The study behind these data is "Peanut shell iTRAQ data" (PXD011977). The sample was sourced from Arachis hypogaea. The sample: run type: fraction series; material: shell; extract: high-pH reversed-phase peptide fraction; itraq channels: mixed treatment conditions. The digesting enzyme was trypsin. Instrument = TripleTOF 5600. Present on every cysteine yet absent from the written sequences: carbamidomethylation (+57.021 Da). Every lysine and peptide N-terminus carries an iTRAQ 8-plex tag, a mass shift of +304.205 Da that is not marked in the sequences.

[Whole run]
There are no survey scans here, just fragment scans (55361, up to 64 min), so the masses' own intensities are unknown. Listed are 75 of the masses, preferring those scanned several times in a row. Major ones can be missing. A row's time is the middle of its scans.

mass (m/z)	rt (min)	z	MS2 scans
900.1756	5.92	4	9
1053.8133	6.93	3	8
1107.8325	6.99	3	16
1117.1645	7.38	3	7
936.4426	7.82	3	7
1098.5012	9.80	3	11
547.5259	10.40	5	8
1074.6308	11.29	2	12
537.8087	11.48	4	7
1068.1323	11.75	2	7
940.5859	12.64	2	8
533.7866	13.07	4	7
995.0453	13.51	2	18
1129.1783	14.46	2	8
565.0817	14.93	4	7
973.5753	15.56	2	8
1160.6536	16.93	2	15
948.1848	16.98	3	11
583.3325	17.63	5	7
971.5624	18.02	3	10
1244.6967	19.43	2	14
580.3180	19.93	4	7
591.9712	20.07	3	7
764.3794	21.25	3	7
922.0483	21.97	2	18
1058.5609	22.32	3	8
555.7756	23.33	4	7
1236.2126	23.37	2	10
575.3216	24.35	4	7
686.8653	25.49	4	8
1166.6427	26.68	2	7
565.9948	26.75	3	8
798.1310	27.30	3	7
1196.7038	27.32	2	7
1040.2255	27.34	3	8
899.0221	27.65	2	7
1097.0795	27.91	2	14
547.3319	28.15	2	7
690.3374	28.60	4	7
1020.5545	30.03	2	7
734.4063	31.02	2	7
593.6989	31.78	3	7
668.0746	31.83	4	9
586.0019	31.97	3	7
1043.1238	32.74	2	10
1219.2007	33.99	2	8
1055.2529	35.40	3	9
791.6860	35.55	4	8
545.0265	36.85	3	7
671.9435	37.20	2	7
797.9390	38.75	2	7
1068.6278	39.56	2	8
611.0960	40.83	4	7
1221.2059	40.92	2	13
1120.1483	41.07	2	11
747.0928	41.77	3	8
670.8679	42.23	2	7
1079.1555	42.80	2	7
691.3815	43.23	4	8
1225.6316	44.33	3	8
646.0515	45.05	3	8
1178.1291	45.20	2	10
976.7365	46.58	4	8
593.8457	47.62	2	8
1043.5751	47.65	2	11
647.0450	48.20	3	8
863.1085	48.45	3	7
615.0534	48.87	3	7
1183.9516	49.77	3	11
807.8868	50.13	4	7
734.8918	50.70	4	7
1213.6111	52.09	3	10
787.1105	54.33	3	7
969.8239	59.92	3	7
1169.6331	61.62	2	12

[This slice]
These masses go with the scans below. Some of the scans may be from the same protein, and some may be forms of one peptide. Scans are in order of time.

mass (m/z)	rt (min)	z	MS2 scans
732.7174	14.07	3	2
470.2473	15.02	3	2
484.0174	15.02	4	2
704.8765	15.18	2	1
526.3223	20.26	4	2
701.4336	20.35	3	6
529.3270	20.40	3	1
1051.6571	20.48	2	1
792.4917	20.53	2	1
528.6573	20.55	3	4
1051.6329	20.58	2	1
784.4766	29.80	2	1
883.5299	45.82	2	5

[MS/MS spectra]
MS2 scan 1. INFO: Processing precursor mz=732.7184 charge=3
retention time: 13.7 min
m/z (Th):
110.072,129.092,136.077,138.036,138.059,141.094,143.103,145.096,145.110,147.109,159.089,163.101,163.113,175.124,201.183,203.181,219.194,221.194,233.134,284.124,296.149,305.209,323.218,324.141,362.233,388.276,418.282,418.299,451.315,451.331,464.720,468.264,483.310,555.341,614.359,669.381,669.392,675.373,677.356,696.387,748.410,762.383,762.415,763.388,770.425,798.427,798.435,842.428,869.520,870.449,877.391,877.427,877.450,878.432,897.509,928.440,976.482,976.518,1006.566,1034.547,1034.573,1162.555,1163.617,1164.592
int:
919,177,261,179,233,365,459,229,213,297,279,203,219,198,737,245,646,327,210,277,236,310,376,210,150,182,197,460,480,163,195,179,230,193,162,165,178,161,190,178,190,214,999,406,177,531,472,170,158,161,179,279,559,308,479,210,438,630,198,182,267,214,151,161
Ions assigned:
- 675.373: y6
- 762.415: y7 +S
- 877.427: y8 +N(deam)
- 976.518: y9 +V
- 418.299: b1 +I
- 669.392: b3 +HN
- 798.435: b4 +E
- 897.509: b5 +V
- 1034.573: b6 +H
- 869.520: a5
- 1006.566: a6
- 110.072: imm(H)
- 159.089: imm(W)
- 878.432: y8 isotope
Ranking:
- IHNEVHWVN(deam)SVVSNTR (prob. 0.95)
From: Protein SIEVE ELEMENT OCCLUSION B (Ahy_A09g043248, A0A445BHW9)

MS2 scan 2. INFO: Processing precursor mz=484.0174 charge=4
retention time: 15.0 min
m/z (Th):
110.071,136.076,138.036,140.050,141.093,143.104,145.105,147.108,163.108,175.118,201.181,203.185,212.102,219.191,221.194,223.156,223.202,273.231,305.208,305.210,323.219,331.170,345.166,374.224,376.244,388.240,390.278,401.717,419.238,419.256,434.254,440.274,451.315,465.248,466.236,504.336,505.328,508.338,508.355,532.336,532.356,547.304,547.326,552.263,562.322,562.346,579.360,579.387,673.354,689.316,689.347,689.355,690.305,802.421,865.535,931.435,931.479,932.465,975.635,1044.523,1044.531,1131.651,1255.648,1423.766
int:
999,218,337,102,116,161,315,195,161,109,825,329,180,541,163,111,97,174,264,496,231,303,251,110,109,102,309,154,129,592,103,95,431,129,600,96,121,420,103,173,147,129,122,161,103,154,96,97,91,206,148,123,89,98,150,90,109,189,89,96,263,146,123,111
Ions assigned:
- 451.315: y1 +K
- 508.338: y2 +G
- 579.387: y3 +A
- 1131.651: y8
- 465.248: b1 +C
- 689.347: b3 +SH
- 345.166: b3^2
- 802.421: b4 +L
- 401.717: b4^2
- 931.479: b5 +E
- 466.236: b5^2
- 1044.531: b6 +I
- 1255.648: b8 +PN
- 562.346: y3-NH3
- 388.240: y5-NH3^2
- 110.071: imm(H)
Ranking:
- CSHLEIPNVAGK (prob. 0.99)
From: Protein SIEVE ELEMENT OCCLUSION B (Ahy_A09g043248, A0A445BHW9)

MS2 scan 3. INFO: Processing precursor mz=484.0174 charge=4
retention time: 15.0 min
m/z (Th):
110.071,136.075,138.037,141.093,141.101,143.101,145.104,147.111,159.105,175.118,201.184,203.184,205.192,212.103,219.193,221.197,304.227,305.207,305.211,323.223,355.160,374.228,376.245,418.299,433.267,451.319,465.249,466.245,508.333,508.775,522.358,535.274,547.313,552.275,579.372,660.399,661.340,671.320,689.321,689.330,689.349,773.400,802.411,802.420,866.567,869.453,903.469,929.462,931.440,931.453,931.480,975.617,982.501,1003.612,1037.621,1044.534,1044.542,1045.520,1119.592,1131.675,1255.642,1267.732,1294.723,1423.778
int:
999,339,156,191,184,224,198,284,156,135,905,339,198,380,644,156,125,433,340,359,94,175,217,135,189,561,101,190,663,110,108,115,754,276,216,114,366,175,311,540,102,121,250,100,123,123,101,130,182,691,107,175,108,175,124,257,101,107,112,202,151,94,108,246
The same precursor as scan 2 and at about the same time. Recurring here: scan 2's b1, b3, b4, b6, b8, y1, y2 and y8.
Ions assigned:
- 451.319: y1 +K
- 508.333: y2 +G
- 579.372: y3 +A
- 1131.675: y8
- 465.249: b1 +C
- 552.275: b2 +S
- 689.330: b3 +H
- 802.420: b4 +L
- 931.453: b5 +E
- 1044.542: b6 +I
- 1255.642: b8 +PN
- 671.320: b3-H2O
- 661.340: a3
- 903.469: a5
- 110.071: imm(H)
- 305.211: whole tag
Ranking:
- CSHLEIPNVAGK (prob. 0.99)
From: Protein SIEVE ELEMENT OCCLUSION B (Ahy_A09g043248, A0A445BHW9)

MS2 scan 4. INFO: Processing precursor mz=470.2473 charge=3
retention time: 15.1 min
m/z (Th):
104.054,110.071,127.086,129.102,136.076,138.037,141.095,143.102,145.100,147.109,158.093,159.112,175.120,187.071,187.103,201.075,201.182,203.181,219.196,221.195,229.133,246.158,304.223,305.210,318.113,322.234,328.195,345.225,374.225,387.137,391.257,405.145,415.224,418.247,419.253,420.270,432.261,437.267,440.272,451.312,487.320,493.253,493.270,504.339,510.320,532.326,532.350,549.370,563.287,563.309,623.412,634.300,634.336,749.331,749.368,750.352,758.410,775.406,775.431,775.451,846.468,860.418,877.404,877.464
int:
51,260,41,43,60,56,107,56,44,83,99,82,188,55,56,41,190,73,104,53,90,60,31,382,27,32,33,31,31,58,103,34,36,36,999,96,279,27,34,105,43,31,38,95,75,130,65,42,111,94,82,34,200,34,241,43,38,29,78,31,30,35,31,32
Ions assigned:
- 175.120: y1 +R
- 246.158: y2 +A
- 345.225: y3 +V
- 432.261: y4 +S
- 563.287: y5 +M
- 634.336: y6 +A
- 749.368: y7 +D
- 877.404: y8 +Q
- 419.253: b1 +N
- 532.350: b2 +L
- 775.431: b4 +QD
- 846.468: b5 +A
- 158.093: y1-NH3
- 229.133: y2-NH3
- 328.195: y3-NH3
- 415.224: y4-NH3
- 758.410: b4-NH3
- 391.257: a1
- 504.339: a2
- 187.071: int(DA)
- 318.113: int(DAM)
- 405.145: int(DAMS)
- 104.054: imm(M)
Ranking:
- NLQDAMSVAR (prob. 0.99)
From: T-complex protein 1 subunit gamma (Ahy_B09g097473, A0A444XPS3)

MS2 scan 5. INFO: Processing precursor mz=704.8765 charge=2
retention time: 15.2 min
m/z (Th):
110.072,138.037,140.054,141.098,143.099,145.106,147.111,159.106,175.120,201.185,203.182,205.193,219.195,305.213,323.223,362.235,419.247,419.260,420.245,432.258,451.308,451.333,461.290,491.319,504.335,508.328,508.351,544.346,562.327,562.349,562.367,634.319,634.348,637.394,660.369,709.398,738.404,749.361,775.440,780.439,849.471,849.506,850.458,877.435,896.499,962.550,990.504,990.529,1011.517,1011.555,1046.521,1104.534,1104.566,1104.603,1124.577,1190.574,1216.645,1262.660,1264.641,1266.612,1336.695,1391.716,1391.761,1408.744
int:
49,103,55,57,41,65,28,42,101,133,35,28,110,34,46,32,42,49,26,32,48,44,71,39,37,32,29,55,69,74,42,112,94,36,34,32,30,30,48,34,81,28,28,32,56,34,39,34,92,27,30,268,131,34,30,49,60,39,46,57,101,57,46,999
The same neutral mass as scan 4, in a different charge state and at about the same time. Shared peaks include scan 4's b1, b4, y1, y4 and y7.
Ions assigned:
- 175.120: y1 +R
- 432.258: y4 +SVA
- 749.361: y7 +DAM
- 877.435: y8 +Q
- 990.504: y9 +L
- 419.260: b1 +N
- 775.440: b4 +LQD
- 1046.521: b7-H2O
- 1216.645: b9-H2O
- 504.335: a2
- 305.213: whole tag
Ranking:
- NLQDAMSVAR (prob. 0.90)
From: T-complex protein 1 subunit gamma (Ahy_B09g097473, A0A444XPS3)

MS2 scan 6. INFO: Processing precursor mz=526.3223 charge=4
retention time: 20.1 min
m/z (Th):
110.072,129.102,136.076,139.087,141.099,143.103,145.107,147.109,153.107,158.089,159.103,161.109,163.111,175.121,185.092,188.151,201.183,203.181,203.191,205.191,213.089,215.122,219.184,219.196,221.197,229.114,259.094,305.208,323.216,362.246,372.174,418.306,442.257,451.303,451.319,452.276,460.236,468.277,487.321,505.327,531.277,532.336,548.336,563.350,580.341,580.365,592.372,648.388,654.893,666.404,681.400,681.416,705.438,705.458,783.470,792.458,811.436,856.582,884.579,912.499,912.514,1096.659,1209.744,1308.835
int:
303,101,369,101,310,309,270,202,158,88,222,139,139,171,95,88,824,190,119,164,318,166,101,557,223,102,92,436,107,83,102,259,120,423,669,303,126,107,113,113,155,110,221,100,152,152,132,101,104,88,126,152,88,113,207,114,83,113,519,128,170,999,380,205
Ions assigned:
- 451.319: y1 +K
- 580.365: y2 +E
- 681.416: y3 +T
- 452.276: b1 +F
- 884.579: b2 +K
- 1096.659: b4 +PD
- 1209.744: b5 +L
- 1308.835: b6 +V
- 856.582: a2
Ranking:
- FKPDLVITEK (prob. 0.99)
From: T-complex protein 1 subunit gamma (Ahy_B09g097473, A0A444XPS3)

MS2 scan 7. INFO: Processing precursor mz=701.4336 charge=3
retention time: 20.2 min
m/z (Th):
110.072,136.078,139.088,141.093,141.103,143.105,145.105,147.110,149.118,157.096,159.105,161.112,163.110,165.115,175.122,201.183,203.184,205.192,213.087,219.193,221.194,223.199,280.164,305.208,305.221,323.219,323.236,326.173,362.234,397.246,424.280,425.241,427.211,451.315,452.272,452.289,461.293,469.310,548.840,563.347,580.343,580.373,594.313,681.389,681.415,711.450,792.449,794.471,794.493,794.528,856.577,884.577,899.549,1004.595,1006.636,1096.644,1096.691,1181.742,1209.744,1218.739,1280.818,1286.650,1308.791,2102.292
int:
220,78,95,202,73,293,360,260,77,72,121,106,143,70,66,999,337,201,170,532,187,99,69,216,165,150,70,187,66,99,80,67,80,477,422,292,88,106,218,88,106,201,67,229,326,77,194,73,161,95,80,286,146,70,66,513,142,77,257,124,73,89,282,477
Same neutral mass as scan 6, in a different charge state and at about the same time. Shared peaks include scan 6's b2, b4, b5, y1 and y3.
Ions assigned:
- 451.315: y1 +K
- 681.415: y3 +TE
- 794.493: y4 +I
- 1006.636: y6 +LV
- 1218.739: y8 +PD
- 452.289: b1 +F
- 884.577: b2 +K
- 1096.644: b4 +PD
- 548.840: b4^2
- 1209.744: b5 +L
- 1308.791: b6 +V
- 711.450: b7^2 +I
- 424.280: a1
- 856.577: a2
- 1181.742: a5
- 1280.818: a6
- 2102.292: p
- 326.173: int(PDL)
- 425.241: int(PDLV)
Ranking:
- FKPDLVITEK (prob. 0.99)
From: T-complex protein 1 subunit gamma (Ahy_B09g097473, A0A444XPS3)

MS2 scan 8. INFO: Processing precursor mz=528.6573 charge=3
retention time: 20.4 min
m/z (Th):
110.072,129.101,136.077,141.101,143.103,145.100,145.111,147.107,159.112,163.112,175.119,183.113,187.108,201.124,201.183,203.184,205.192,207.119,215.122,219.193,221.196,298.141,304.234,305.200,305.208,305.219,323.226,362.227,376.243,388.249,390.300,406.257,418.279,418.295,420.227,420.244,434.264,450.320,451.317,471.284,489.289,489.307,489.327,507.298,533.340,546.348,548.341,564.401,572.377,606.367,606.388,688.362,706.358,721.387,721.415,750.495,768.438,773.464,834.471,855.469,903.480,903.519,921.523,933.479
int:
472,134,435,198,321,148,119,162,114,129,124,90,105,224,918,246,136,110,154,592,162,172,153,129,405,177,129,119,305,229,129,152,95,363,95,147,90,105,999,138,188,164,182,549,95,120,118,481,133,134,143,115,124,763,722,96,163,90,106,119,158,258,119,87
Ions assigned:
- 451.317: y1 +K
- 564.401: y2 +L
- 750.495: y4 +SV
- 406.257: b1 +T
- 507.298: b2 +T
- 606.367: b3 +V
- 721.415: b4 +D
- 834.471: b5 +I
- 921.523: b6 +S
- 489.289: b2-H2O
- 903.519: b6-H2O
- 305.208: whole tag
Ranking:
- TTVDISVLK (prob. 0.65)
- TTVDISVIK (prob. 0.35)
Mass alone cannot separate the I and L versions.
From: Protein SIEVE ELEMENT OCCLUSION B (Ahy_A09g043248, A0A445BHW9)

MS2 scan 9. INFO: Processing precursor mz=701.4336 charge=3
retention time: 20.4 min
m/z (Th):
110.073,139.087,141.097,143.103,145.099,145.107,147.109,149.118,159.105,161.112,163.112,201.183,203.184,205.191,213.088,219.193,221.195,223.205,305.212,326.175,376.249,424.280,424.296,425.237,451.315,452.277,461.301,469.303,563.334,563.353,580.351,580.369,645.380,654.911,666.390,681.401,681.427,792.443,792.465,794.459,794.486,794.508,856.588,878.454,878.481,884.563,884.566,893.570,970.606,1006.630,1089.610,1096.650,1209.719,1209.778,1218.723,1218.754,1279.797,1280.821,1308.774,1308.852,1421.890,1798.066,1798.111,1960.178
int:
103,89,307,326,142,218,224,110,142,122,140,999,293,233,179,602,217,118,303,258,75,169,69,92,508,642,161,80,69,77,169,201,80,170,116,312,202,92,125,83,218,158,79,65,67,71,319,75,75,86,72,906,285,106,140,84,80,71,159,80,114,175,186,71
The same precursor as scan 7 and at about the same time. Recurring here: scan 7's b2, b4, b5, y1, y3, y4, y6 and y8.
Ions assigned:
- 451.315: y1 +K
- 580.369: y2 +E
- 681.401: y3 +T
- 794.486: y4 +I
- 893.570: y5 +V
- 1006.630: y6 +L
- 1218.723: y8 +PD
- 452.277: b1 +F
- 884.566: b2 +K
- 1096.650: b4 +PD
- 1209.719: b5 +L
- 654.911: b6^2 +V
- 1421.890: b7 +I
- 563.334: y2-NH3
- 424.280: a1
- 856.588: a2
- 425.237: int(PDLV)
- 645.380: int(KPD)
- 305.212: whole tag
Ranking:
- FKPDLVITEK (prob. 0.99)
From: T-complex protein 1 subunit gamma (Ahy_B09g097473, A0A444XPS3)

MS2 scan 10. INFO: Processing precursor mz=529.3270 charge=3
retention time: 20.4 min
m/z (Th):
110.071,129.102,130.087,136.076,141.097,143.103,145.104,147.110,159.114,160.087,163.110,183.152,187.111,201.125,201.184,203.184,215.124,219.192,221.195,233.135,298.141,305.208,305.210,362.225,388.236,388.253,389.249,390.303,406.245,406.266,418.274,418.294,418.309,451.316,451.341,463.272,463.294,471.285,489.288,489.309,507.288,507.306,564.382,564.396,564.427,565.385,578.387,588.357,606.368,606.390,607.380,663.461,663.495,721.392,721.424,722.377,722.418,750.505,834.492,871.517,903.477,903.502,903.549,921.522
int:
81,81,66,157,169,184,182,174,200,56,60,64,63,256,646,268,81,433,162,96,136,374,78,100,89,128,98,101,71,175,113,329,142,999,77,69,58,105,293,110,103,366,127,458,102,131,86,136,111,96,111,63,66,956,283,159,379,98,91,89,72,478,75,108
Ions assigned:
- 451.316: y1 +K
- 564.396: y2 +L
- 663.461: y3 +V
- 750.505: y4 +S
- 406.266: b1 +T
- 507.306: b2 +T
- 606.368: b3 +V
- 721.392: b4 +D
- 834.492: b5 +I
- 921.522: b6 +S
- 489.288: b2-H2O
- 588.357: b3-H2O
- 903.502: b6-H2O
- 578.387: a3
- 305.210: whole tag
Ranking:
- TTVDISVLK isolated at M+2 (prob. 0.95)
From: Protein SIEVE ELEMENT OCCLUSION B (Ahy_A09g043248, A0A445BHW9)

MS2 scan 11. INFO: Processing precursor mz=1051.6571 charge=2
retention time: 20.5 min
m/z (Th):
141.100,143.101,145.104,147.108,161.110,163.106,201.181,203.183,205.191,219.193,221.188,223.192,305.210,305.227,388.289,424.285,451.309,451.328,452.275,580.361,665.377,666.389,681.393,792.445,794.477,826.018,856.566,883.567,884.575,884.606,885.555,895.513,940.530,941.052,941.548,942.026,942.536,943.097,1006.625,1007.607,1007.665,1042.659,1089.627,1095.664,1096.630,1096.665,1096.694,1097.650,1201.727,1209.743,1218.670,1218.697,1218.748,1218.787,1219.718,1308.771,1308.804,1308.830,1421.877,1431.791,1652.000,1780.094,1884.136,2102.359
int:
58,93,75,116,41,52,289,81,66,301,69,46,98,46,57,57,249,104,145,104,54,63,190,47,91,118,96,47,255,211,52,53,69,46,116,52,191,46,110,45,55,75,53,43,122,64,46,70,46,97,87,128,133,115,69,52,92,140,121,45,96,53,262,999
Same neutral mass as scan 7, at another charge and at about the same time. Recurring here: that scan's b2, b4, b5, b6, y4 and y8.
Ions assigned:
- 580.361: y2 +EK
- 794.477: y4 +IT
- 1218.748: y8
- 826.018: y9^2 +K
- 452.275: b1 +F
- 884.575: b2 +K
- 1096.665: b4 +PD
- 1209.743: b5 +L
- 1308.804: b6 +V
- 1421.877: b7 +I
- 1652.000: b9 +TE
- 424.285: a1
- 1042.659: p-H2O^2
- 305.210: whole tag
Ranking:
- FKPDLVITEK (prob. 0.99)
From: T-complex protein 1 subunit gamma (Ahy_B09g097473, A0A444XPS3)

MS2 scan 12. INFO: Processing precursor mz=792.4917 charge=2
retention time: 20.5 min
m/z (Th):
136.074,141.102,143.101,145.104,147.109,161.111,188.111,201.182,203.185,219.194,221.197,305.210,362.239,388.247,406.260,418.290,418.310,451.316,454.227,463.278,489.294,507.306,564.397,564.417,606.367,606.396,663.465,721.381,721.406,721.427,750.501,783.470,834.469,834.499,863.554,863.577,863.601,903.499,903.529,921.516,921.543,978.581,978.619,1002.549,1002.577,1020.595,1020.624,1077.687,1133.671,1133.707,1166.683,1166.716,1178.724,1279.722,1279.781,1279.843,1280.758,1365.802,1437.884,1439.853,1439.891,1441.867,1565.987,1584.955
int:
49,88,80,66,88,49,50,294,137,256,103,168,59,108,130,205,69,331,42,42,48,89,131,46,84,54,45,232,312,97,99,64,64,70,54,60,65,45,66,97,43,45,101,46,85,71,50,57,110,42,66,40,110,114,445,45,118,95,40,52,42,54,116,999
Ions assigned:
- 451.316: y1 +K
- 564.397: y2 +L
- 663.465: y3 +V
- 750.501: y4 +S
- 863.577: y5 +I
- 978.619: y6 +D
- 1077.687: y7 +V
- 1178.724: y8 +T
- 406.260: b1 +T
- 507.306: b2 +T
- 606.367: b3 +V
- 721.406: b4 +D
- 834.499: b5 +I
- 921.516: b6 +S
- 1020.595: b7 +V
- 1133.671: b8 +L
- 489.294: b2-H2O
- 903.499: b6-H2O
- 1002.577: b7-H2O
- 305.210: whole tag
Ranking:
- TTVDISVLK (prob. 0.65)
- TTVDISVIK (prob. 0.35)
Mass alone cannot separate the I and L versions.
From: Protein SIEVE ELEMENT OCCLUSION B (Ahy_A09g043248, A0A445BHW9)

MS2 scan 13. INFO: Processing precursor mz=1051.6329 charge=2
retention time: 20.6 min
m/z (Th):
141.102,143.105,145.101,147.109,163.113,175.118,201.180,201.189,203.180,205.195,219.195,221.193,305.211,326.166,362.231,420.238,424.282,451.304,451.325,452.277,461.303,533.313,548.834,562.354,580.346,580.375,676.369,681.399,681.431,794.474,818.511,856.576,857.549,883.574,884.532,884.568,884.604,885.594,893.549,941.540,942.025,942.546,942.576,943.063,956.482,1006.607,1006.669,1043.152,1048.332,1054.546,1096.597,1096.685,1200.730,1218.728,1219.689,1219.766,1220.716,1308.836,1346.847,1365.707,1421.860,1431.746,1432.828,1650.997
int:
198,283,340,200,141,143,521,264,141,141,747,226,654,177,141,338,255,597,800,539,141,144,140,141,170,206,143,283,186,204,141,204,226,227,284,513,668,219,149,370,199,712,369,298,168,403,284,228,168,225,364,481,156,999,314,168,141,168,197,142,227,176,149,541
Same neutral mass as scan 6, at another charge and at about the same time. Shared peaks include scan 6's b1, b2, b6 and y1.
Ions assigned:
- 451.325: y1 +K
- 580.346: y2 +E
- 681.399: y3 +T
- 794.474: y4 +I
- 893.549: y5 +V
- 1218.728: y8 +PDL
- 1650.997: y9 +K
- 452.277: b1 +F
- 884.568: b2 +K
- 1308.836: b6
- 1421.860: b7 +I
- 562.354: y2-H2O
- 1200.730: y8-H2O
- 424.282: a1
- 856.576: a2
- 1043.152: p-NH3^2
- 326.166: int(PDL)
- 305.211: whole tag
Ranking:
- FKPDLVITEK (prob. 0.98)
From: T-complex protein 1 subunit gamma (Ahy_B09g097473, A0A444XPS3)

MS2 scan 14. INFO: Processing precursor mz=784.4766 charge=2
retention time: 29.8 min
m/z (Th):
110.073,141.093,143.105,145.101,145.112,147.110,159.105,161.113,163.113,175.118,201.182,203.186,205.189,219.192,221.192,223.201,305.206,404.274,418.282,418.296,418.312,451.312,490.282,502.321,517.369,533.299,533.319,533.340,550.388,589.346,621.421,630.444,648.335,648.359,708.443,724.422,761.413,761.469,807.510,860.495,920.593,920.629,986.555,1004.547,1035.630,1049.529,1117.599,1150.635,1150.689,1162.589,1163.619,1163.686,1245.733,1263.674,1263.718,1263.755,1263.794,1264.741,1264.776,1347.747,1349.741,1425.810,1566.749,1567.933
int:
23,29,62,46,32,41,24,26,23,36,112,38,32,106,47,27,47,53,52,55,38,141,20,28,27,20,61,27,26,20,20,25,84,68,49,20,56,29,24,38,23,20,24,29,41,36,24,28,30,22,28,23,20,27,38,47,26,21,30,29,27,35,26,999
Ions assigned:
- 451.312: y1 +K
- 621.421: y3 +GI
- 708.443: y4 +S
- 807.510: y5 +V
- 920.593: y6 +I
- 1035.630: y7 +D
- 1150.635: y8 +D
- 418.296: b1 +I
- 533.319: b2 +D
- 648.359: b3 +D
- 761.413: b4 +I
- 860.495: b5 +V
- 1004.547: b7 +SG
- 986.555: b7-H2O
- 1567.933: p
Ranking:
- IDDIVSGIK (prob. 0.99)
From: a variant or close relative of T-complex protein 1 subunit gamma (Ahy_B09g097473, A0A444XPS3)

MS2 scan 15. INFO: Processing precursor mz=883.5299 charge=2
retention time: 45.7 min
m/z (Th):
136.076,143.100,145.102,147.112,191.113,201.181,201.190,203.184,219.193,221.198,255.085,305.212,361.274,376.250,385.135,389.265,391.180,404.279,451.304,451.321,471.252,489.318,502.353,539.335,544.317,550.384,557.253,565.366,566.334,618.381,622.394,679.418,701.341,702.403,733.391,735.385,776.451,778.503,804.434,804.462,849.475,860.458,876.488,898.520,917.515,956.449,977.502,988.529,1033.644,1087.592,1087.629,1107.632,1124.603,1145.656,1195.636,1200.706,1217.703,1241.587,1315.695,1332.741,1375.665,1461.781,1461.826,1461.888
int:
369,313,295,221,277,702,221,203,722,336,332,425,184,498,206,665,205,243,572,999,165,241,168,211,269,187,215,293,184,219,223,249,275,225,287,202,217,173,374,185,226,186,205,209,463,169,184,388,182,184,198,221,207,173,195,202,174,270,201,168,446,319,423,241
Ions assigned:
- 451.321: y1 +K
- 566.334: y2 +D
- 679.418: y3 +L
- 778.503: y4 +V
- 1033.644: y7 +AIA
- 376.250: b1 +A
- 618.381: b3 +LE
- 733.391: b4 +D
- 804.434: b5 +A
- 917.515: b6 +I
- 1087.629: b8 +AV
- 1200.706: b9 +L
- 305.212: whole tag
Ranking:
- ALEDAIAVLDK (prob. 0.99)
From: T-complex protein 1 subunit gamma (Ahy_B09g097473, A0A444XPS3)

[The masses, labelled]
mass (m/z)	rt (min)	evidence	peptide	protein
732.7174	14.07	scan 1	IHNEVHWVN(deam)SVVSNTR	Protein SIEVE ELEMENT OCCLUSION B (A0A445BHW9)
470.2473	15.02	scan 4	NLQDAMSVAR	T-complex protein 1 subunit gamma (A0A444XPS3)
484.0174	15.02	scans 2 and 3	CSHLEIPNVAGK	Protein SIEVE ELEMENT OCCLUSION B (A0A445BHW9)
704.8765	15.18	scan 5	NLQDAMSVAR	T-complex protein 1 subunit gamma (A0A444XPS3)
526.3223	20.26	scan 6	FKPDLVITEK	T-complex protein 1 subunit gamma (A0A444XPS3)
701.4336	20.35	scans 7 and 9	FKPDLVITEK	T-complex protein 1 subunit gamma (A0A444XPS3)
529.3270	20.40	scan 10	TTVDISVLK isolated at M+2	Protein SIEVE ELEMENT OCCLUSION B (A0A445BHW9)
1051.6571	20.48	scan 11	FKPDLVITEK	T-complex protein 1 subunit gamma (A0A444XPS3)
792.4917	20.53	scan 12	TTVDISVLK (I or L uncertain)	Protein SIEVE ELEMENT OCCLUSION B (A0A445BHW9)
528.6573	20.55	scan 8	TTVDISVLK (I or L uncertain)	Protein SIEVE ELEMENT OCCLUSION B (A0A445BHW9)
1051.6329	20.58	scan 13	FKPDLVITEK	T-complex protein 1 subunit gamma (A0A444XPS3)
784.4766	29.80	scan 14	IDDIVSGIK	a variant or close relative of T-complex protein 1 subunit gamma (A0A444XPS3)
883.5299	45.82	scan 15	ALEDAIAVLDK	T-complex protein 1 subunit gamma (A0A444XPS3)

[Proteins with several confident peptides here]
- Scans 1, 2, 3, 8, 10 and 12: 3 peptides of Protein SIEVE ELEMENT OCCLUSION B (Ahy_A09g043248, A0A445BHW9). These scans cover residues 322-330, 456-471 and 626-637 of its 671 residues.
- Scans 4, 5, 6, 7, 9, 11, 13, 14 and 15: 4 peptides of T-complex protein 1 subunit gamma (Ahy_B09g097473, A0A444XPS3) or of its close relatives.